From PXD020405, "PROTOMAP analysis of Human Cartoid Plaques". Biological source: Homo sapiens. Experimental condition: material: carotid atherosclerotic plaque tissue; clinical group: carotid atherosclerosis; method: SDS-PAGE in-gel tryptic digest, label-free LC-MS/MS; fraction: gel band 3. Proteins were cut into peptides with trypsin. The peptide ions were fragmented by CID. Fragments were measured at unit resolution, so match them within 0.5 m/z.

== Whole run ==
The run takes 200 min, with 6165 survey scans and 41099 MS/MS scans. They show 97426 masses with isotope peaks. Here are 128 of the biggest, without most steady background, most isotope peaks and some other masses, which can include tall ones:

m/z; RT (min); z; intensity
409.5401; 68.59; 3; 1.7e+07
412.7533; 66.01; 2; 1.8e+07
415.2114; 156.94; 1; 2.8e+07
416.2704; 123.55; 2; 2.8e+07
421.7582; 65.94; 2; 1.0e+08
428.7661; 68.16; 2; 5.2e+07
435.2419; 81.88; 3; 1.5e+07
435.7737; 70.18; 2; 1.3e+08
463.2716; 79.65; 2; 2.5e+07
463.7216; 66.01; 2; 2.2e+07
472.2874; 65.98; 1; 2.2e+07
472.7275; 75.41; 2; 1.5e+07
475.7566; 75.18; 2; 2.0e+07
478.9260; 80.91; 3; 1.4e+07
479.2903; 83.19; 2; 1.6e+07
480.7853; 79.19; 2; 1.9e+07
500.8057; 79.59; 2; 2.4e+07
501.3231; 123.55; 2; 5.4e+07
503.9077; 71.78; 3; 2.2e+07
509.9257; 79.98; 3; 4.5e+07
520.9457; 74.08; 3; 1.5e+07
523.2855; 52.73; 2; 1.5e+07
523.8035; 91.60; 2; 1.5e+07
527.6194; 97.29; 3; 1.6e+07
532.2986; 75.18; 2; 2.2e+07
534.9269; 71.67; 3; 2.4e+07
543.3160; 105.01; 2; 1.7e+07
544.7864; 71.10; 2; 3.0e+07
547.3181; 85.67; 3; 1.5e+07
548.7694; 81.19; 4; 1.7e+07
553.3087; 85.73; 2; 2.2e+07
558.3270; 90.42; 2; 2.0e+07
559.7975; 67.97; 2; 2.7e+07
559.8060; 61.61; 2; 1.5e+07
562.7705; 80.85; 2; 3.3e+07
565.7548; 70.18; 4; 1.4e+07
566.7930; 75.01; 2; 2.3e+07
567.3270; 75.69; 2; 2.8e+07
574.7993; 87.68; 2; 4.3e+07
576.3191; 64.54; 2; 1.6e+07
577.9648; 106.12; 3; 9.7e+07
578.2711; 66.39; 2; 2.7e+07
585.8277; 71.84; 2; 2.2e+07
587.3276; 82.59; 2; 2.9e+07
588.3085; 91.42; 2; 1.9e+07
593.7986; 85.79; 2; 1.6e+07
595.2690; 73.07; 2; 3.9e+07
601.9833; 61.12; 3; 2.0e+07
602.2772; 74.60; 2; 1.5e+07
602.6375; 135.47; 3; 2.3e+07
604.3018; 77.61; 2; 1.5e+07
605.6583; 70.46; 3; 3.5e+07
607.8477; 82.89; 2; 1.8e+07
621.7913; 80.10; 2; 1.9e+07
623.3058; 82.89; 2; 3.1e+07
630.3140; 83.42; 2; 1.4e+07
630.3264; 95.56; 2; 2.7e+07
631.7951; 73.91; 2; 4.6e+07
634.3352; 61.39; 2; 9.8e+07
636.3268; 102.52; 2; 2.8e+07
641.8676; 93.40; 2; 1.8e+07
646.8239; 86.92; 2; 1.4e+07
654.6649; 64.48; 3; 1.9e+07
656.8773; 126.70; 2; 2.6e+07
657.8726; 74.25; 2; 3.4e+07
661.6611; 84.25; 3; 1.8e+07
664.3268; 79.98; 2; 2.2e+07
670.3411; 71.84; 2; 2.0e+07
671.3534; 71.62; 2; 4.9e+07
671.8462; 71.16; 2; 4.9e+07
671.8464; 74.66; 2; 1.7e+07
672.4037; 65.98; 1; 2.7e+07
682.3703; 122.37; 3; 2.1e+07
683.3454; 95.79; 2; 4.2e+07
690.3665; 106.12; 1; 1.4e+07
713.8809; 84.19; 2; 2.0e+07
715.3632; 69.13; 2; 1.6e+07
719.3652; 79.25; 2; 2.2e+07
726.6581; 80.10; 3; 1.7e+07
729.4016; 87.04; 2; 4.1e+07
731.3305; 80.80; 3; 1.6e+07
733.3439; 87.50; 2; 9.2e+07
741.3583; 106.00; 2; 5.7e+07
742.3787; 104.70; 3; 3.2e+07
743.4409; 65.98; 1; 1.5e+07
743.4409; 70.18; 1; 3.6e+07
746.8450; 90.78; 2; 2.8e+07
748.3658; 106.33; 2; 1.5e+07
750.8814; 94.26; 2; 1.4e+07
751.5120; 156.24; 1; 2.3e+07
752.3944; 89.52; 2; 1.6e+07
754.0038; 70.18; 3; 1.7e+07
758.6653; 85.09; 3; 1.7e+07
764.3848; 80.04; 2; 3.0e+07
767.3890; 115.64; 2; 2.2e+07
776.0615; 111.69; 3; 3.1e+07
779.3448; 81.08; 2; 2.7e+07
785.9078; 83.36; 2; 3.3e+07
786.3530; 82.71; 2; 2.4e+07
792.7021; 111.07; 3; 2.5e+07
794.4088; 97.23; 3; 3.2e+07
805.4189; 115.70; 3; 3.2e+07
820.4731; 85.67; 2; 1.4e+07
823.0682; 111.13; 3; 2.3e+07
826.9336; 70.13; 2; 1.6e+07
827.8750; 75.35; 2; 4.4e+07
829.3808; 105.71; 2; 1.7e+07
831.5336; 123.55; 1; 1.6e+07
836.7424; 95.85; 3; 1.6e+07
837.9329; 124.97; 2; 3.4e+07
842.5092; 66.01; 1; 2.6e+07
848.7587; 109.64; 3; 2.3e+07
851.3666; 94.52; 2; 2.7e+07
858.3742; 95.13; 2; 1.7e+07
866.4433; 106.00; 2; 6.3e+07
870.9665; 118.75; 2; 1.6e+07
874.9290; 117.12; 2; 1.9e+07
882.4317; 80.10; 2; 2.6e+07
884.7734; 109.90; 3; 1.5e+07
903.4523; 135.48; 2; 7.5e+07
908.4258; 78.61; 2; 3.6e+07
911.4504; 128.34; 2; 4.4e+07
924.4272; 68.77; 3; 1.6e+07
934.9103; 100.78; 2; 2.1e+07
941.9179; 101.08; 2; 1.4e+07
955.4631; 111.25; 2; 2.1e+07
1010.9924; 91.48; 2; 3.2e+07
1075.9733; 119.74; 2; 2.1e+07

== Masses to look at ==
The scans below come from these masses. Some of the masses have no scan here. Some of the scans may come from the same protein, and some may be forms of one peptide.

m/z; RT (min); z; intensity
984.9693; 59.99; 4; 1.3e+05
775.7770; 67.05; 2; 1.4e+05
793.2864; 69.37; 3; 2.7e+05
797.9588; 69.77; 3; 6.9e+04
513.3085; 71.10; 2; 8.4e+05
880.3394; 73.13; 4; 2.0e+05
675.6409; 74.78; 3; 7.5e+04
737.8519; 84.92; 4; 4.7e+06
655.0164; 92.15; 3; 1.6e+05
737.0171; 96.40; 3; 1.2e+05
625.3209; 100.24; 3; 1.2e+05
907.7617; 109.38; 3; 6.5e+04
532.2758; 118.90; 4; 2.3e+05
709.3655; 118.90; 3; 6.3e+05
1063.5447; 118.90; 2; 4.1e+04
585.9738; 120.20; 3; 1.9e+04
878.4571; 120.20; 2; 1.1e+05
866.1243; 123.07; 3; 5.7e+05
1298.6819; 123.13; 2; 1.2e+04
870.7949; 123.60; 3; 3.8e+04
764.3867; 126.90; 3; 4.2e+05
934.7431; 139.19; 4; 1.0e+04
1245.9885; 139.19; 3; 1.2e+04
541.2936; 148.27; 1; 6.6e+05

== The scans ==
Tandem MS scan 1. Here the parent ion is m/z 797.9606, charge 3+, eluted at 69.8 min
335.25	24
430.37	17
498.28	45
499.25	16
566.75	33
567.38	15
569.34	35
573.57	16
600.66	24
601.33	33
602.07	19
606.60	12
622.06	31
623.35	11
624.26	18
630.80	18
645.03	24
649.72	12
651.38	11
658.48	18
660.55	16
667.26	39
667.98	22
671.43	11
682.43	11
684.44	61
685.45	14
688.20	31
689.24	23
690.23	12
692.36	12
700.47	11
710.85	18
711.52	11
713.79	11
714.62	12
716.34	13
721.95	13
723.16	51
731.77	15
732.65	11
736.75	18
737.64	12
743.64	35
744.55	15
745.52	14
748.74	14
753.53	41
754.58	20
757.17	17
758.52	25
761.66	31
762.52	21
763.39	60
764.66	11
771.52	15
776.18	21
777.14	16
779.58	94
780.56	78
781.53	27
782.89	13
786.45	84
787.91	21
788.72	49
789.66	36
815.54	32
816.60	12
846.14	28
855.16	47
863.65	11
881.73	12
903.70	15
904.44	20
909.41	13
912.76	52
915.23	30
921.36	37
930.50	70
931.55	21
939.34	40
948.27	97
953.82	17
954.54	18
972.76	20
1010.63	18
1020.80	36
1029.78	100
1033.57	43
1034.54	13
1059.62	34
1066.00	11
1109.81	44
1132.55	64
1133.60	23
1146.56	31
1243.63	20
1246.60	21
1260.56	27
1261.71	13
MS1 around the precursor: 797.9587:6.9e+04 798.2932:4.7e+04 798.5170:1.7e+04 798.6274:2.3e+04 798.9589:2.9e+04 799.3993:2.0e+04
Candidate: HC(+57.02)E(+14.02)C(+57.02)STDEVNSEDMDAYC(+57.02)R (possible, 45%); alternatively HC(+57.02)EC(+57.02)STD(+14.02)EVNSEDMDAYC(+57.02)R (unlikely, 35%); alternatively HC(+57.02)EC(+57.02)STDE(+14.02)VNSEDMDAYC(+57.02)R (unlikely, 5%)
Annotated peaks, assuming the first: {"y2": 335.25, "y3": 498.28, "y3 13C": 499.25, "b9²⁺": 566.75, "y4": 569.34, "b4": 601.33, "y10²⁺": 630.80, "b11²⁺": 667.26, "y5": 684.44, "y5 13C": 685.45, "b5": 688.20, "y6": 815.54, "y6 13C": 816.60, "b14²⁺": 855.16, "b7": 904.44, "b15²⁺": 912.76, "y7": 930.50, "y7 13C": 931.55, "b16²⁺": 948.27, "b17²⁺": 1029.78, "b8": 1033.57, "b8 13C": 1034.54, "y8": 1059.62, "b18²⁺": 1109.81, "b9": 1132.55, "b9 13C": 1133.60, "y9": 1146.56, "b10": 1246.60, "y10": 1260.56, "y10 13C": 1261.71}

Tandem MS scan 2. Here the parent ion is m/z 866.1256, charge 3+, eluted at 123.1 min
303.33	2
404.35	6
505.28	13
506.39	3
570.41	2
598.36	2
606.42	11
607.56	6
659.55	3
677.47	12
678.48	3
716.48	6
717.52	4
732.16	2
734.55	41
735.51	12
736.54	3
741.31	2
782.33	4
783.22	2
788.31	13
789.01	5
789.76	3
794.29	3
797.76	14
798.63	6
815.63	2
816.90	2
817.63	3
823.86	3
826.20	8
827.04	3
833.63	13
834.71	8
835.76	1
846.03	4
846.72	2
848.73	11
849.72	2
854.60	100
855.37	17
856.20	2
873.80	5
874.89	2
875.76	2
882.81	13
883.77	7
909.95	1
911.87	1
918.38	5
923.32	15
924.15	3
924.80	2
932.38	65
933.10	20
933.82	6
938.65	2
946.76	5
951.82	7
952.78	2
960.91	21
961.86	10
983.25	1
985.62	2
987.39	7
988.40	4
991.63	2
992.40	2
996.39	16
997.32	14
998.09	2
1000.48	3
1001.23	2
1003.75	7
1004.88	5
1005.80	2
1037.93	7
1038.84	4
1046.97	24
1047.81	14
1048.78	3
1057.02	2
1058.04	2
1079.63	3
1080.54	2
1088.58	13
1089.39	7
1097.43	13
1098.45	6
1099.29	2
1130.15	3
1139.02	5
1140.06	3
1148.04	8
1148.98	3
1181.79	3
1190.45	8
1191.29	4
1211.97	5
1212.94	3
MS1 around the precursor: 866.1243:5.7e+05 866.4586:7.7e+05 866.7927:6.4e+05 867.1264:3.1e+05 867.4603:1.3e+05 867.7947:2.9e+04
Candidate: GC(+57.02)PAVLPIDHVYGTLGIVGATTTQR (confident, 99%)
Annotated peaks: {"y3": 404.35, "y4": 505.28, "y4 13C": 506.39, "b6": 598.36, "y5": 606.42, "y6": 677.47, "y6 13C": 678.48, "y7-H2O": 716.48, "y7": 734.55, "y7 13C": 735.51, "b15²⁺": 797.76, "b16²⁺": 826.20, "y8": 833.63, "y8 13C": 834.71, "b17²⁺": 882.81, "b18-H2O²⁺ or b9": 923.32, "b18²⁺": 932.38, "y9": 946.76, "b19²⁺": 960.91, "b20²⁺": 996.39, "y10": 1003.75, "y10 13C": 1004.88, "b21²⁺": 1046.97, "b22²⁺ or y21-H2O²⁺": 1097.43, "y23²⁺": 1190.45}

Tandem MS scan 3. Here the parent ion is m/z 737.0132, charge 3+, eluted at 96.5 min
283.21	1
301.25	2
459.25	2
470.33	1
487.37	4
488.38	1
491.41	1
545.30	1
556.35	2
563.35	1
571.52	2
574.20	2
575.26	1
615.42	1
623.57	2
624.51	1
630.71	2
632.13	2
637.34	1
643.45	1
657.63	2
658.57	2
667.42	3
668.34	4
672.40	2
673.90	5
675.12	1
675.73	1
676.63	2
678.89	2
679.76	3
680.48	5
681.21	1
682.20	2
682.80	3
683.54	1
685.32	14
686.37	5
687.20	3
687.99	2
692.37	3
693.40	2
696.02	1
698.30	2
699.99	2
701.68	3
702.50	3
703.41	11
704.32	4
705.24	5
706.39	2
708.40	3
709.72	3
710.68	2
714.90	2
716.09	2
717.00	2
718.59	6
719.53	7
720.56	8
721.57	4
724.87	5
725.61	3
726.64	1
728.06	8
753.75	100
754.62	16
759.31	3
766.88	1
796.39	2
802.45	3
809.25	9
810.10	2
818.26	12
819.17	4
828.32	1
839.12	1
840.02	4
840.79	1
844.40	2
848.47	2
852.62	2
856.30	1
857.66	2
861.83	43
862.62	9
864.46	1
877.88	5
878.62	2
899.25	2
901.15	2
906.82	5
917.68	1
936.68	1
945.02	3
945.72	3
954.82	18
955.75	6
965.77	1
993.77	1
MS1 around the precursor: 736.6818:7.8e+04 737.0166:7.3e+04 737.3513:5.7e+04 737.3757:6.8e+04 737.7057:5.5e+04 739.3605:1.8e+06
Candidate: no peptide assigned

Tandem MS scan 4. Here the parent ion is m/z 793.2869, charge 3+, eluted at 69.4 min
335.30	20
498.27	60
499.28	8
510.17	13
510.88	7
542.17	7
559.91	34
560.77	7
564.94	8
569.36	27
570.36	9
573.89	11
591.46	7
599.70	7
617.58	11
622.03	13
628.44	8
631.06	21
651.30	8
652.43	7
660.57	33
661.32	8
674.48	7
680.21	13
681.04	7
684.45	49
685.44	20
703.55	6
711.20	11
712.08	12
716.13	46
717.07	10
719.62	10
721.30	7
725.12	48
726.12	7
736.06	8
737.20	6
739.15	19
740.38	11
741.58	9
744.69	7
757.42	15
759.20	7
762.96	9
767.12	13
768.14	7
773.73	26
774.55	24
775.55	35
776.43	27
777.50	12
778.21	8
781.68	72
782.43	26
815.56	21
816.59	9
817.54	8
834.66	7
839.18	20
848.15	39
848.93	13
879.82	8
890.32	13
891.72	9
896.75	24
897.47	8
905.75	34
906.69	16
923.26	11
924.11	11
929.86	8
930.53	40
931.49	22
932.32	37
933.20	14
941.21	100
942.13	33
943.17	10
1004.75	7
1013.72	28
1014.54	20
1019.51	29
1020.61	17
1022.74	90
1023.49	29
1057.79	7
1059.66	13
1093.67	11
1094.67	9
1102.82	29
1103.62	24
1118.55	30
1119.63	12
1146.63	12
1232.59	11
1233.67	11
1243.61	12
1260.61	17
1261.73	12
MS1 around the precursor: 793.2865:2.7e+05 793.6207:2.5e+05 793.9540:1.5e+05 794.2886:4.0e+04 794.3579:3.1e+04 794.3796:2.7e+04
Candidate: HC(+57.02)EC(+57.02)STDEVNSEDMDAYC(+57.02)R (confident, 99%)
Annotated peaks: {"y2": 335.30, "y3": 498.27, "y3 13C": 499.28, "b9²⁺": 559.91, "y4": 569.36, "y4 13C": 570.36, "y9²⁺": 573.89, "y10²⁺": 631.06, "b11²⁺": 660.57, "b5": 674.48, "y5": 684.45, "y5 13C": 685.44, "b12-H2O²⁺": 716.13, "b12²⁺": 725.12, "b6-H2O": 757.42, "b6": 775.55, "b13²⁺": 782.43, "y6": 815.56, "y6 13C": 816.59, "b14²⁺": 848.15, "y15²⁺ or b15-H2O²⁺": 896.75, "b15²⁺": 905.75, "y7": 930.53, "y7 13C": 931.49, "b16²⁺": 941.21, "b8": 1019.51, "b8 13C": 1020.61, "b17²⁺": 1022.74, "y8": 1059.66, "b18-H2O²⁺": 1093.67, "b18²⁺": 1102.82, "b9": 1118.55, "b9 13C": 1119.63, "y9": 1146.63, "b10": 1232.59, "b10 13C": 1233.67, "y10-NH3": 1243.61, "y10": 1260.61, "y10 13C": 1261.73}

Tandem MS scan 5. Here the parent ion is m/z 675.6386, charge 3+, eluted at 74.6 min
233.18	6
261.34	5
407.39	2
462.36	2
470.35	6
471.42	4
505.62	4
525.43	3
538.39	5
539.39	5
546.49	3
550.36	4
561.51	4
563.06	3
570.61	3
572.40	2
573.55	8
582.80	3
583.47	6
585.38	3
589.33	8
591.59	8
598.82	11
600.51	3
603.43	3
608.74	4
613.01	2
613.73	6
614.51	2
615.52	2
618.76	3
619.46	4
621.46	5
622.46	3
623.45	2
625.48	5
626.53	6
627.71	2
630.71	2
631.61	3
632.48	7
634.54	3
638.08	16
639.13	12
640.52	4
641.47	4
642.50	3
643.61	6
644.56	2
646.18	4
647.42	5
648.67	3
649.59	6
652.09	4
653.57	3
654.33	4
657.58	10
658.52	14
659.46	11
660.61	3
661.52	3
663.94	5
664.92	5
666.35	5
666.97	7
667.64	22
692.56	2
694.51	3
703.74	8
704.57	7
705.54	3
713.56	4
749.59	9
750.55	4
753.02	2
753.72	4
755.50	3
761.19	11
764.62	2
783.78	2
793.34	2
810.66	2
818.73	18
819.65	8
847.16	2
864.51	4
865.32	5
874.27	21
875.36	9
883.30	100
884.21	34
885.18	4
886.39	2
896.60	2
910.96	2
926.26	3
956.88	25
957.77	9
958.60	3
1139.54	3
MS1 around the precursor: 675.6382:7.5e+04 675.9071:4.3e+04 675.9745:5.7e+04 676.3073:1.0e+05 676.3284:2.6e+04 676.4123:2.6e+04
Candidate: LFEDDEHEKEQYC(+71.04)IR (likely, 70%)
Annotated peaks: {"a2": 233.18, "y3": 462.36, "y13³⁺": 589.33, "y14³⁺": 638.08, "y11²⁺": 761.19, "y12²⁺": 818.73, "y13-H2O²⁺ or y13-NH3²⁺": 874.27, "y13²⁺": 883.30, "y14²⁺": 956.88, "y8": 1139.54}

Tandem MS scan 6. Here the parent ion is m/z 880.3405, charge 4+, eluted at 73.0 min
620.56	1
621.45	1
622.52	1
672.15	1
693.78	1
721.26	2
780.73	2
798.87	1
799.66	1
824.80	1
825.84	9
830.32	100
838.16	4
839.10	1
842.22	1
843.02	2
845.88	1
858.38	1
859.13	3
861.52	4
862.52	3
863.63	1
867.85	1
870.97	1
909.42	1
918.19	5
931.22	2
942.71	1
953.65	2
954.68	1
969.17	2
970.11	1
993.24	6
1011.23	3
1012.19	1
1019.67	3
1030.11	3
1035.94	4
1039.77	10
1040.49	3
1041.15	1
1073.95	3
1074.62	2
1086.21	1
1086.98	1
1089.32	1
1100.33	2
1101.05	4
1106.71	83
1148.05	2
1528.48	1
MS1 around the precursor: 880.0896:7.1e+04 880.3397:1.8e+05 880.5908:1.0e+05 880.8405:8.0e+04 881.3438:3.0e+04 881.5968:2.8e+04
Candidate: SNPDQADVDHDFVGDAC(+57.02)DSDQ(+0.98)DQDGDGHQDSR (unlikely, 25%); alternatively SNPDQADVDHDFVGDAC(+57.02)DSDQDQ(+0.98)DGDGHQDSR (unlikely, 20%); alternatively SNPDQADVDHDFVGDAC(+57.02)DSDQDQDGDGHQDSR isolated at M+1 (unlikely, 20%); alternatively SNPDQADVDHDFVGDAC(+57.02)DSDQDQDGDGHQ(+0.98)DSR (unlikely, 15%)
Annotated peaks, assuming the first: {"y14²⁺": 780.73, "y15²⁺": 838.16, "y16²⁺": 918.19, "y17²⁺": 953.65, "y27³⁺": 993.24, "y18²⁺": 1011.23, "y28³⁺": 1035.94, "y19²⁺": 1039.77, "y30³⁺": 1106.71}

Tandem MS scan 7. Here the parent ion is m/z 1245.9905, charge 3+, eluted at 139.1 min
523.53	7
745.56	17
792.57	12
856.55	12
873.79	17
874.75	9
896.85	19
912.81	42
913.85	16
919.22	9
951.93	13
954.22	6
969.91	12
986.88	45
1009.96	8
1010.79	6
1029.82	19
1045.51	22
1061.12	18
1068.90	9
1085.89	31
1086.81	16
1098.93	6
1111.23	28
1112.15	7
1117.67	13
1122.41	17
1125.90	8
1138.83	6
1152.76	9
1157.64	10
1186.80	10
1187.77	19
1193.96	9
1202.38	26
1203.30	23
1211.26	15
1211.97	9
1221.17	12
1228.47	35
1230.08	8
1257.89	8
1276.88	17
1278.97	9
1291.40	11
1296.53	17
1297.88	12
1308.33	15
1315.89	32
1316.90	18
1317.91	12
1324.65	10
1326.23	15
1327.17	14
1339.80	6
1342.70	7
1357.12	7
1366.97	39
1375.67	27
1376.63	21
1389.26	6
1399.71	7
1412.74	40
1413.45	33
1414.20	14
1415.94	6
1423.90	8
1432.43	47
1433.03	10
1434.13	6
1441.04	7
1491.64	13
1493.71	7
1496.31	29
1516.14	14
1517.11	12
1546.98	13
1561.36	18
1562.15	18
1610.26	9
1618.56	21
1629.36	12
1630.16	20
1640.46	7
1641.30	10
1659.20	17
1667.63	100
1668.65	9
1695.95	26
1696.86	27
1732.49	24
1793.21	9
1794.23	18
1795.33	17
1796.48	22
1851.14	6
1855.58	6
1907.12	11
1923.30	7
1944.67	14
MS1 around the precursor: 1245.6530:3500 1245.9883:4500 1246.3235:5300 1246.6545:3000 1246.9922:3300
Candidate: VVEREEAVPEASPVTQ(+0.98)AGASVITVETVIQENVGAQK (possible, 50%)
Annotated peaks: {"y7": 745.56, "y8": 873.79, "y8 13C": 874.75, "b8": 912.81, "b8 13C": 913.85, "y9": 986.88, "b9": 1009.96, "b9 13C": 1010.79, "y10-NH3": 1068.90, "y10": 1085.89, "y10 13C": 1086.81, "b22²⁺": 1111.23, "b10": 1138.83, "y11": 1186.80, "b24-H2O²⁺": 1202.38, "b24²⁺": 1211.26, "b12-H2O": 1278.97, "y12-H2O": 1297.88, "y12": 1315.89, "y12 13C": 1316.90, "b27-H2O²⁺": 1366.97, "y28²⁺": 1412.74, "b28²⁺": 1432.43, "y14": 1516.14, "y14 13C": 1517.11, "y15": 1629.36, "b32²⁺": 1667.63, "b17": 1794.23, "b17 13C": 1795.33, "b18": 1851.14}

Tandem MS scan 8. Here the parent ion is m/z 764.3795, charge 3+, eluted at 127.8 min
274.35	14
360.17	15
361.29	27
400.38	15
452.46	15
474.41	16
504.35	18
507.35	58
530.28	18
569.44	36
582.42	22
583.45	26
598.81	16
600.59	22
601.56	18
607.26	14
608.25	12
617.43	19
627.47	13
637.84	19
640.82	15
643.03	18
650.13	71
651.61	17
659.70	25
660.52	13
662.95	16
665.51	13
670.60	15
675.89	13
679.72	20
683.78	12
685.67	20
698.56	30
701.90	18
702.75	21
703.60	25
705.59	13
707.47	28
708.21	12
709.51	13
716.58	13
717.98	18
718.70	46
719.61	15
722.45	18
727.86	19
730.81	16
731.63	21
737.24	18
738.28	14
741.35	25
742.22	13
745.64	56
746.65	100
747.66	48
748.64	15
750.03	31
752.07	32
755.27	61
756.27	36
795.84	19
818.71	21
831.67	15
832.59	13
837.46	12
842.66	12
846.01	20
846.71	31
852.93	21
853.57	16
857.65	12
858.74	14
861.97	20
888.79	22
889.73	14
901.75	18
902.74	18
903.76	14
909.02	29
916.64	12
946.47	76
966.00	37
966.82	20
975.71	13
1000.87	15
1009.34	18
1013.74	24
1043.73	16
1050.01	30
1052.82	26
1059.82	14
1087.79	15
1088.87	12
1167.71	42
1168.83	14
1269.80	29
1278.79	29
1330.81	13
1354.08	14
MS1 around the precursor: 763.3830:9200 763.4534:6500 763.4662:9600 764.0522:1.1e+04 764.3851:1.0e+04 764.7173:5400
Candidate: SVNVSLTQ(+0.98)EELDSGLDELSVR (probable, 85%)
Annotated peaks: {"y2": 274.35, "y3": 361.29, "y4": 474.41, "b6-H2O": 582.42, "b12-H2O²⁺": 650.13, "b14²⁺": 730.81, "y13²⁺": 731.63, "y14²⁺": 795.84, "y15²⁺": 846.71, "y17²⁺": 946.47, "b18²⁺": 966.00}

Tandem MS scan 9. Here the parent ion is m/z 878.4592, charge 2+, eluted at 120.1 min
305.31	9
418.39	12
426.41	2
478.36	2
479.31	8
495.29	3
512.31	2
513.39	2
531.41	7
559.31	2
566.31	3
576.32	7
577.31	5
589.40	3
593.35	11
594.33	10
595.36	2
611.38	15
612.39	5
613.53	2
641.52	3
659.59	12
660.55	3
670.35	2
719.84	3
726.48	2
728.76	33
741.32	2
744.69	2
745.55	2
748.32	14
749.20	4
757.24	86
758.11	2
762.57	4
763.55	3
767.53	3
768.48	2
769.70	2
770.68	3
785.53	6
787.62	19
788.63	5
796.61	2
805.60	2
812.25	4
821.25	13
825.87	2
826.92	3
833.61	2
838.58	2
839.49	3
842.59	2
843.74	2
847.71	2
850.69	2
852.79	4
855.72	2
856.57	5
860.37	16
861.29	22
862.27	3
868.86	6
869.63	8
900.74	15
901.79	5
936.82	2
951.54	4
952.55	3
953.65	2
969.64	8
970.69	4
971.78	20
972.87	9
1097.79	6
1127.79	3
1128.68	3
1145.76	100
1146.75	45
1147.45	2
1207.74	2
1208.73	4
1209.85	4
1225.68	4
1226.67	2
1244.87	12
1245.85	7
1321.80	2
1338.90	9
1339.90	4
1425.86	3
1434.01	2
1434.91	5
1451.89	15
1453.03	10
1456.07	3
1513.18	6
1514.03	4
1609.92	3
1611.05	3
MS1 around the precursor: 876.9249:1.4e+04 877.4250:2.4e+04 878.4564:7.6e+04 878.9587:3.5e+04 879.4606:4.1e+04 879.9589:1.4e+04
Candidate: DQGPNVC(+71.04)ALQQILGTK (probable, 90%)
Annotated peaks: {"y3": 305.31, "y4": 418.39, "b5-NH3": 495.29, "b5": 512.31, "y5": 531.41, "b6-H2O": 593.35, "b6": 611.38, "b6 13C": 612.39, "y6-H2O": 641.52, "y6": 659.59, "y6 13C": 660.55, "y13²⁺": 728.76, "y14-H2O²⁺": 748.32, "y14²⁺": 757.24, "b7-H2O": 767.53, "y7-H2O": 769.70, "y7-NH3": 770.68, "b7": 785.53, "y7": 787.62, "y7 13C": 788.63, "y15²⁺": 821.25, "b8-H2O": 838.58, "b8-NH3": 839.49, "b8": 856.57, "precursor-H2O²⁺": 869.63, "y8": 900.74, "y8 13C": 901.79, "b9-H2O": 951.54, "b9": 969.64, "b9 13C": 970.69, "y9": 971.78, "y9 13C": 972.87, "b10": 1097.79, "y10-H2O": 1127.79, "y10-NH3": 1128.68, "y10": 1145.76, "y10 13C": 1146.75, "b11-H2O": 1207.74, "b11-NH3": 1208.73, "b11-NH3 13C": 1209.85, "b11": 1225.68, "b11 13C": 1226.67, "y11": 1244.87, "y11 13C": 1245.85, "b12-NH3": 1321.80, "b12": 1338.90, "b12 13C": 1339.90, "b13-NH3": 1434.91, "b13": 1451.89, "b13 13C": 1453.03, "y13": 1456.07, "b15": 1609.92, "b15 13C": 1611.05}

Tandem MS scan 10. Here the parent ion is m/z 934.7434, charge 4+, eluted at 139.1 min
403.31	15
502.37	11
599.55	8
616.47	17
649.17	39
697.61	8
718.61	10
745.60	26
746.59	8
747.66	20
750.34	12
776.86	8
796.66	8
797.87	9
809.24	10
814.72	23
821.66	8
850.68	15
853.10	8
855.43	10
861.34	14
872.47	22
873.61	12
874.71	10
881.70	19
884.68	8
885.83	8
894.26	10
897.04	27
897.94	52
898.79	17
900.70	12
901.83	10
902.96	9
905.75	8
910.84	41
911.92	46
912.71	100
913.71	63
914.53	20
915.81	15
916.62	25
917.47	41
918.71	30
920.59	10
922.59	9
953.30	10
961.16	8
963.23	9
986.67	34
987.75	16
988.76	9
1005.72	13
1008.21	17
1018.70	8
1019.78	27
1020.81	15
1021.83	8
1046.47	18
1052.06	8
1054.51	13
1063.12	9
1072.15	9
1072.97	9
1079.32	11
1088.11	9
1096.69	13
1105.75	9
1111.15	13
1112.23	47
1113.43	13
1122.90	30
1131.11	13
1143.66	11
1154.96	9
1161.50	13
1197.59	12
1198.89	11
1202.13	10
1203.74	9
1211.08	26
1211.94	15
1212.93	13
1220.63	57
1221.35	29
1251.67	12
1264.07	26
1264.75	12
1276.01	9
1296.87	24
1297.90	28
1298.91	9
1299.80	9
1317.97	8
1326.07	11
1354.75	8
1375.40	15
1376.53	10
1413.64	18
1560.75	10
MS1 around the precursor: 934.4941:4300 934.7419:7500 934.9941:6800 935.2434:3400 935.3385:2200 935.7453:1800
Candidate: VVEREEAVPEASPVTQ(+0.98)AGASVITVETVIQENVGAQK (unlikely, 35%); alternatively VVEREEAVPEASPVTQAGASVITVETVIQENVGAQK isolated at M+1 (unlikely, 15%)
Annotated peaks, assuming the first: {"y4": 403.31, "y5": 502.37, "y6": 616.47, "b12²⁺": 649.17, "b13²⁺": 697.61, "y7": 745.60, "y7 13C": 746.59, "b7-NH3": 796.66, "b15²⁺": 797.87, "b17²⁺": 897.94, "b8": 912.71, "b8 13C": 913.71, "y9": 986.67, "y9 13C": 987.75, "y21²⁺": 1072.15, "y22²⁺": 1122.90, "y24²⁺": 1220.63, "b25²⁺": 1276.01, "b12": 1296.87, "y12-H2O": 1297.90, "y12-H2O 13C": 1298.91, "y26²⁺": 1299.80}

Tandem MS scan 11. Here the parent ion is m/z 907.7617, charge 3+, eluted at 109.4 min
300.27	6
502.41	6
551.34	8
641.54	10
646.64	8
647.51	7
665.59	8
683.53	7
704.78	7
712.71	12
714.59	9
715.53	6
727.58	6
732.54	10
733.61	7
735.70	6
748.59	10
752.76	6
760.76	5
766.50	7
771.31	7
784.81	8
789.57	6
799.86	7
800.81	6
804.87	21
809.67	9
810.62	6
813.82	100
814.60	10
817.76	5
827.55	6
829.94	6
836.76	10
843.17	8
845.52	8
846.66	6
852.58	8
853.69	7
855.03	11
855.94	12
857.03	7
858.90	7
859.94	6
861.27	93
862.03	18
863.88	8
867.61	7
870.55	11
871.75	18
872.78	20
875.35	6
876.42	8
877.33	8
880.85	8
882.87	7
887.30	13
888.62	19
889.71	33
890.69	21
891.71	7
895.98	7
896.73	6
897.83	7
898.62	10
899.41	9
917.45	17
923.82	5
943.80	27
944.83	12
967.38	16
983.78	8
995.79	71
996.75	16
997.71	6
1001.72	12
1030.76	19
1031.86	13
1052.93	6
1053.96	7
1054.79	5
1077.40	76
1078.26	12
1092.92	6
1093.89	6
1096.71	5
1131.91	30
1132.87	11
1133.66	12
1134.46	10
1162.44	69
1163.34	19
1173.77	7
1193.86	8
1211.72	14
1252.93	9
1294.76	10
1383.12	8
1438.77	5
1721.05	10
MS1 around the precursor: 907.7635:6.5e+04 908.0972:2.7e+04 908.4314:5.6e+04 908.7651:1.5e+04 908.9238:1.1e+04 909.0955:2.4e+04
Candidate: SPDVGLYGVIPE(+14.02)C(+57.02)GETYHSDLAEAK (possible, 40%); alternatively SPDVGLYGVIPEC(+57.02)GE(+14.02)TYHSDLAEAK (possible, 40%)
Annotated peaks, assuming the first: {"b3": 300.27, "b6-H2O": 551.34, "b7 or y13-NH3²⁺": 732.54, "b8-H2O": 771.31, "b8": 789.57, "y15²⁺": 861.27, "y8": 870.55, "b9": 888.62, "y16²⁺ or b17-H2O²⁺": 917.45, "y17²⁺": 967.38, "y18²⁺": 995.79, "b10": 1001.72, "y19²⁺": 1077.40, "y20²⁺": 1133.66, "y21²⁺": 1162.44, "y22²⁺": 1211.72, "b23²⁺": 1252.93}

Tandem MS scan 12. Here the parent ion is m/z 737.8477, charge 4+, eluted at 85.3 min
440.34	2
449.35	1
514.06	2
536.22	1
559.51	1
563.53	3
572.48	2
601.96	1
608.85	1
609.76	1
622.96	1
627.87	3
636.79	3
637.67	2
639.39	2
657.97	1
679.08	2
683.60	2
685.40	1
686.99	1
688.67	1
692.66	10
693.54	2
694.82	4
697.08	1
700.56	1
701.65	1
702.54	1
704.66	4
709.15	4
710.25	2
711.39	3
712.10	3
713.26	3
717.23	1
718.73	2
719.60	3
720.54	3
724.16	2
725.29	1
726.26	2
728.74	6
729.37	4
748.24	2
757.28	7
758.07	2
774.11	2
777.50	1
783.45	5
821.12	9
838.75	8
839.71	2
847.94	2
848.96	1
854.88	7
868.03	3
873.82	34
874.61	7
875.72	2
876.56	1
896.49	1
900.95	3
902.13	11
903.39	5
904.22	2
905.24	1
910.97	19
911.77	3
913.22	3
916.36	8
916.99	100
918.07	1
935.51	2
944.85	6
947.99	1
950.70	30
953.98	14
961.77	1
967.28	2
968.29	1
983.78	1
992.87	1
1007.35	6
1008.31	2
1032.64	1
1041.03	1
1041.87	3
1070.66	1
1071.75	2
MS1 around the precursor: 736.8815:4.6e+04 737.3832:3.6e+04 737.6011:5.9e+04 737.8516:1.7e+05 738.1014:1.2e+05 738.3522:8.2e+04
Candidate: VTEGTIREEQ(+0.98)EYEEEVEEEPRPAAK (possible, 40%); alternatively VTEGTIR(+0.98)EEQEYEEEVEEEPRPAAK (unlikely, 5%)
Annotated peaks, assuming the first: {"y6": 639.39, "y12²⁺": 692.66, "y20³⁺": 821.12, "y14²⁺ or b14-H2O²⁺": 838.75, "y22³⁺": 873.82, "y23³⁺": 916.99, "y24³⁺": 950.70}

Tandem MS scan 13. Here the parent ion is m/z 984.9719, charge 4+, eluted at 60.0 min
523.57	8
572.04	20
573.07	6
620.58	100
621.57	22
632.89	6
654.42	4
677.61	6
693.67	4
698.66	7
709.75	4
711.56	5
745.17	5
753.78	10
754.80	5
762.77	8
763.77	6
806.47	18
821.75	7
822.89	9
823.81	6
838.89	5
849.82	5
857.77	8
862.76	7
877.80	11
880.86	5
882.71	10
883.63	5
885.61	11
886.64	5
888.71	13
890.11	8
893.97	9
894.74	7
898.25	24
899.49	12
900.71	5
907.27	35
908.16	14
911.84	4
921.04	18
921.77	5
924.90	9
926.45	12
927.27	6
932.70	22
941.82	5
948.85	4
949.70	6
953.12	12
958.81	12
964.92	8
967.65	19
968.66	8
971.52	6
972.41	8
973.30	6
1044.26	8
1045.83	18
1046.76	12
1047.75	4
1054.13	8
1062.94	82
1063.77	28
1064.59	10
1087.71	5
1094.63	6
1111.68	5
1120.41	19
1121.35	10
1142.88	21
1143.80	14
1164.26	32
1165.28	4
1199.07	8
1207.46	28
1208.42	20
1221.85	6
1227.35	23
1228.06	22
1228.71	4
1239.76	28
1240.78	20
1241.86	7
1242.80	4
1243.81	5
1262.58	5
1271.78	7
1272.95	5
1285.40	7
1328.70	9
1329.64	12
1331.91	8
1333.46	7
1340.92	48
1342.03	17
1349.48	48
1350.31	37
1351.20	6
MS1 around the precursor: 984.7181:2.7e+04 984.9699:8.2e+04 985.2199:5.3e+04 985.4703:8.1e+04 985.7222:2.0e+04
Candidate: EKPKEVAENQQNQSSDPEEEKGSQ(+0.98)PPPAAESQSSLR (unlikely, 25%); alternatively EKPKEVAENQQNQSSDPEEEKGSQPPPAAESQSSLR isolated at M+1 (unlikely, 20%); alternatively EKPKEVAENQQN(+0.98)QSSDPEEEKGSQPPPAAESQSSLR (unlikely, 15%); alternatively EKPKEVAEN(+0.98)QQNQSSDPEEEKGSQPPPAAESQSSLR (unlikely, 10%)
Annotated peaks, assuming the first: {"y11²⁺": 572.04, "y12²⁺": 620.58, "y6": 677.61, "b6": 711.56, "y7": 806.47, "y8": 877.80, "y17²⁺": 885.61, "b16²⁺": 907.27, "y10": 1045.83, "y10 13C": 1046.76, "y20²⁺": 1062.94, "y11": 1142.88, "y11 13C": 1143.80, "y22²⁺": 1164.26, "y12": 1239.76, "y12 13C": 1240.78, "y24²⁺": 1271.78, "b23²⁺": 1285.40, "y25²⁺": 1328.70, "b24-H2O²⁺": 1340.92, "b24²⁺": 1349.48}

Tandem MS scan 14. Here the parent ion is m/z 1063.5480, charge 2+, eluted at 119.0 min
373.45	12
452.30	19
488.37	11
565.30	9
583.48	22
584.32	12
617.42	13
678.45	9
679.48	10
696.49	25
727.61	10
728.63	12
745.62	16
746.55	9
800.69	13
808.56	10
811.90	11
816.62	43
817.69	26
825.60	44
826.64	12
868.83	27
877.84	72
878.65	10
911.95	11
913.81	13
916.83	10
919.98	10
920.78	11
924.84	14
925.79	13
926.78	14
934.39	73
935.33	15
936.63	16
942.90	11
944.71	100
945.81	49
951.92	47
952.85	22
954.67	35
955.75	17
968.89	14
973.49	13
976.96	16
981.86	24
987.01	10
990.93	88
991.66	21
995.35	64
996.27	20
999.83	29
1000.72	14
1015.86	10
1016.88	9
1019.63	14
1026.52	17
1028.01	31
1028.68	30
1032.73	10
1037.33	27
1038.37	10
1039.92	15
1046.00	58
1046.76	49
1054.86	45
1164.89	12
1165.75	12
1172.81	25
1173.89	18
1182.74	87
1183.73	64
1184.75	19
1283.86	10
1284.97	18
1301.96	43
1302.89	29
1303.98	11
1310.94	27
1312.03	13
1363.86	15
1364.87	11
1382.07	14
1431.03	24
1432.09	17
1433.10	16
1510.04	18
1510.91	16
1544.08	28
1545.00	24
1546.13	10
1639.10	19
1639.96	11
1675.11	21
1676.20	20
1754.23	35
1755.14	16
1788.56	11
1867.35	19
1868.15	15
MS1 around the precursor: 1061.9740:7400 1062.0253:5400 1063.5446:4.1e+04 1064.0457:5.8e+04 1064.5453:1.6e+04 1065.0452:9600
Candidate: HSNLMLEELDKAQEDILK (confident, 99%)
Annotated peaks: {"y3": 373.45, "b4": 452.30, "y4": 488.37, "b5": 583.48, "y5": 617.42, "b6-H2O": 678.45, "b6-NH3": 679.48, "b6": 696.49, "y6-H2O": 727.61, "y6-NH3": 728.63, "y6": 745.62, "y6 13C": 746.55, "b7-NH3": 808.56, "y7": 816.62, "y7 13C": 817.69, "b7": 825.60, "b7 13C": 826.64, "b15²⁺": 877.84, "y8-H2O": 926.78, "b16²⁺": 934.39, "b8-H2O": 936.63, "y8": 944.71, "y8 13C": 945.81, "y16²⁺": 951.92, "b8": 954.67, "b8 13C": 955.75, "b17²⁺": 990.93, "y17²⁺": 995.35, "precursor-H2O²⁺": 1054.86, "y10": 1172.81, "y10 13C": 1173.89, "b10": 1182.74, "b10 13C": 1183.73, "y11-H2O": 1283.86, "y11": 1301.96, "y11 13C": 1302.89, "b11": 1310.94, "b11 13C": 1312.03, "b12-H2O": 1363.86, "y12": 1431.03, "y12 13C": 1432.09, "b13": 1510.04, "b13 13C": 1510.91, "y13": 1544.08, "y13 13C": 1545.00, "b14": 1639.10, "b14 13C": 1639.96, "y14": 1675.11, "y14 13C": 1676.20}

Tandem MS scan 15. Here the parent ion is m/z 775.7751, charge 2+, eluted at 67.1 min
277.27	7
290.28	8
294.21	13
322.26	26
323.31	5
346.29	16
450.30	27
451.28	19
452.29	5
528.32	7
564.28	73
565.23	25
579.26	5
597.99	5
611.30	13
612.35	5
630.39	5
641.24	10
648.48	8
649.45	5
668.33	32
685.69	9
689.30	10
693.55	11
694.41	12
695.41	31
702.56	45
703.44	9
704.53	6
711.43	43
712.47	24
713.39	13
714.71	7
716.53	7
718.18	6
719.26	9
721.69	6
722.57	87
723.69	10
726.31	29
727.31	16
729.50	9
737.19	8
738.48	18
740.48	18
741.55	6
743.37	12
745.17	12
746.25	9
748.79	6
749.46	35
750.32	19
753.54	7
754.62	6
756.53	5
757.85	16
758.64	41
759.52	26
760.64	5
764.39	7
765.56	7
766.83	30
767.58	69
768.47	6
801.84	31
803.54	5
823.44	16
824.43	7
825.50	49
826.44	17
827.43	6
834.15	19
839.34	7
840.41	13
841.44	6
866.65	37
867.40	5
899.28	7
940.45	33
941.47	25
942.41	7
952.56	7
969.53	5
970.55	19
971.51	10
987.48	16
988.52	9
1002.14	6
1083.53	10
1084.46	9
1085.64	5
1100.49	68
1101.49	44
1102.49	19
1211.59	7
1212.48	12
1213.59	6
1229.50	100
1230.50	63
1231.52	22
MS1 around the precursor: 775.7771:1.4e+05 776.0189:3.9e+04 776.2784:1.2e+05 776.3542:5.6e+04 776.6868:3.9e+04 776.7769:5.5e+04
Candidate: FC(+71.04)EC(+57.02)DNFNC(+57.02)DR (probable, 90%)
Annotated peaks: {"y2": 290.28, "a2": 294.21, "b2": 322.26, "y3": 450.30, "b3": 451.28, "b3 13C": 452.29, "y4": 564.28, "y4 13C": 565.23, "b4": 611.30, "b4 13C": 612.35, "y5-NH3": 694.41, "y10²⁺": 702.56, "y5": 711.43, "y5 13C": 712.47, "b5": 726.31, "b5 13C": 727.31, "precursor-H2O²⁺": 766.83, "b6-NH3": 823.44, "b6-NH3 13C": 824.43, "y6": 825.50, "y6 13C": 826.44, "b6": 840.41, "b6 13C": 841.44, "y7": 940.45, "y7 13C": 941.47, "b7-H2O": 969.53, "b7": 987.48, "b7 13C": 988.52, "b8-H2O or y8-NH3": 1083.53, "y8": 1100.49, "y9-H2O": 1211.59, "y9-NH3": 1212.48, "y9-NH3 13C": 1213.59, "y9": 1229.50, "y9 13C": 1230.50}

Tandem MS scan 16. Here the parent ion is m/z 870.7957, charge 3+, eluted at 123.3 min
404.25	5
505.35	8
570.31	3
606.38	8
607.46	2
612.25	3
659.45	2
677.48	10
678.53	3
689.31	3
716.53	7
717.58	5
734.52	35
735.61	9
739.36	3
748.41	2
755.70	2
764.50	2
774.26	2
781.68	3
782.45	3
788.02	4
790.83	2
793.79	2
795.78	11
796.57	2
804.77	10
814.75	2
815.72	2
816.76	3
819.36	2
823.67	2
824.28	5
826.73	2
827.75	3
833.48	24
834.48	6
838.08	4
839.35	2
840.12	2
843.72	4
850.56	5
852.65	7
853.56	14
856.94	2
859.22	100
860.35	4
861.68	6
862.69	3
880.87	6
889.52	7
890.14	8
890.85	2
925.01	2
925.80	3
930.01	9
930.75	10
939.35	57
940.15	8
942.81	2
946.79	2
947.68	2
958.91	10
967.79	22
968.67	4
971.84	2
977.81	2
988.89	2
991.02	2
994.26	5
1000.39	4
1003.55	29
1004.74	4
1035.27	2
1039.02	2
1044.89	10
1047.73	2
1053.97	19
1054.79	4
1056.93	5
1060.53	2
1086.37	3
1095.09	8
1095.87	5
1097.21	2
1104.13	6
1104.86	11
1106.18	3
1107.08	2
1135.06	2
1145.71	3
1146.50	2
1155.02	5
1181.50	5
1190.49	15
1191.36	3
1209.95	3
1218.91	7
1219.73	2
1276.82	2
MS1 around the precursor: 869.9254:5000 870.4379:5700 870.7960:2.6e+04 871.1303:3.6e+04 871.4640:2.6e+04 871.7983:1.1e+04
Against scan 2, this peptide measures about 14.01 Da heavier. Recurring here: scan 2's y3, y4, y5, y6, y7, y8 and y23²⁺. Moved by the same mass, divided by the ion's charge: scan 2's b15²⁺ to 804.77, b17²⁺ to 889.52, b18²⁺ to 939.35, b19²⁺ to 967.79, b21²⁺ to 1053.97.
Candidate: GC(+71.04)PAVLPIDHVYGTLGIVGATTTQR (probable, 85%)
Annotated peaks: {"y3": 404.25, "y4": 505.35, "y5": 606.38, "y5 13C": 607.46, "y6-H2O": 659.45, "y6": 677.48, "y6 13C": 678.53, "y7": 734.52, "y7 13C": 735.61, "b15²⁺": 804.77, "y8": 833.48, "y8 13C": 834.48, "b17²⁺": 889.52, "b18-H2O²⁺": 930.01, "b18²⁺": 939.35, "b19²⁺": 967.79, "b21-H2O²⁺": 1044.89, "b21²⁺": 1053.97, "b22-H2O²⁺": 1095.09, "b22²⁺": 1104.13, "y21²⁺": 1106.18, "y23²⁺": 1190.49}

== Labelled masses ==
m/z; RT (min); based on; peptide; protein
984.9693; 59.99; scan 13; EKPKEVAENQQNQSSDPEEEKGSQ(+0.98)PPPAAESQSSLR (only a guess); EPB41L2, if the peptide is right
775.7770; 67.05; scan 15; FC(+71.04)EC(+57.02)DNFNC(+57.02)DR; ITGB1
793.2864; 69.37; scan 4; HC(+57.02)EC(+57.02)STDEVNSEDMDAYC(+57.02)R; ITGB1
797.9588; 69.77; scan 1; HC(+57.02)E(+14.02)C(+57.02)STDEVNSEDMDAYC(+57.02)R (site uncertain); ITGB1
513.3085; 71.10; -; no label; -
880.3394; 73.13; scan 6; SNPDQADVDHDFVGDAC(+57.02)DSDQ(+0.98)DQDGDGHQDSR (only a guess); COMP, if the peptide is right
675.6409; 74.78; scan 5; LFEDDEHEKEQYC(+71.04)IR (uncertain); PALM2AKAP2, if the peptide is right
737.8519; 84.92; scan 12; VTEGTIREEQ(+0.98)EYEEEVEEEPRPAAK (only a guess); EPB41L2, if the peptide is right
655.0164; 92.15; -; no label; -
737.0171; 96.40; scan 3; no label; -
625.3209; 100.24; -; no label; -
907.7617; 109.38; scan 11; SPDVGLYGVIPE(+14.02)C(+57.02)GETYHSDLAEAK (only a guess); IQGAP1, if the peptide is right
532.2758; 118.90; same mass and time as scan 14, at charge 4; HSNLMLEELDKAQEDILK; EPB41L2
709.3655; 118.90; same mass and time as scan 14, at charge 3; HSNLMLEELDKAQEDILK; EPB41L2
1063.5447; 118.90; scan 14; HSNLMLEELDKAQEDILK; EPB41L2
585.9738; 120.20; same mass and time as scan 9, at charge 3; DQGPNVC(+71.04)ALQQILGTK; POSTN
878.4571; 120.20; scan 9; DQGPNVC(+71.04)ALQQILGTK; POSTN
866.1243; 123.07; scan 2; GC(+57.02)PAVLPIDHVYGTLGIVGATTTQR; POSTN
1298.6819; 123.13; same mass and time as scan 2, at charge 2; GC(+57.02)PAVLPIDHVYGTLGIVGATTTQR; POSTN
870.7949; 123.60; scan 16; GC(+71.04)PAVLPIDHVYGTLGIVGATTTQR; POSTN
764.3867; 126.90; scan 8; SVNVSLTQ(+0.98)EELDSGLDELSVR; PALM2AKAP2
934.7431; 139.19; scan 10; VVEREEAVPEASPVTQ(+0.98)AGASVITVETVIQENVGAQK (only a guess); EPB41L2, if the peptide is right
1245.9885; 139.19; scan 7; VVEREEAVPEASPVTQ(+0.98)AGASVITVETVIQENVGAQK (uncertain); EPB41L2, if the peptide is right
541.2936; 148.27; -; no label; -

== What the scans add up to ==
- Scans 1, 4 and 15: 2 peptides of Integrin beta-1 (ITGB1, P05556). These scans cover residues 499-517 and 552-562 of its 798 residues.
- Scans 2, 9 and 16: 2 peptides of Periostin (POSTN, Q15063). These scans cover residues 38-53 and 91-115 of its 836 residues.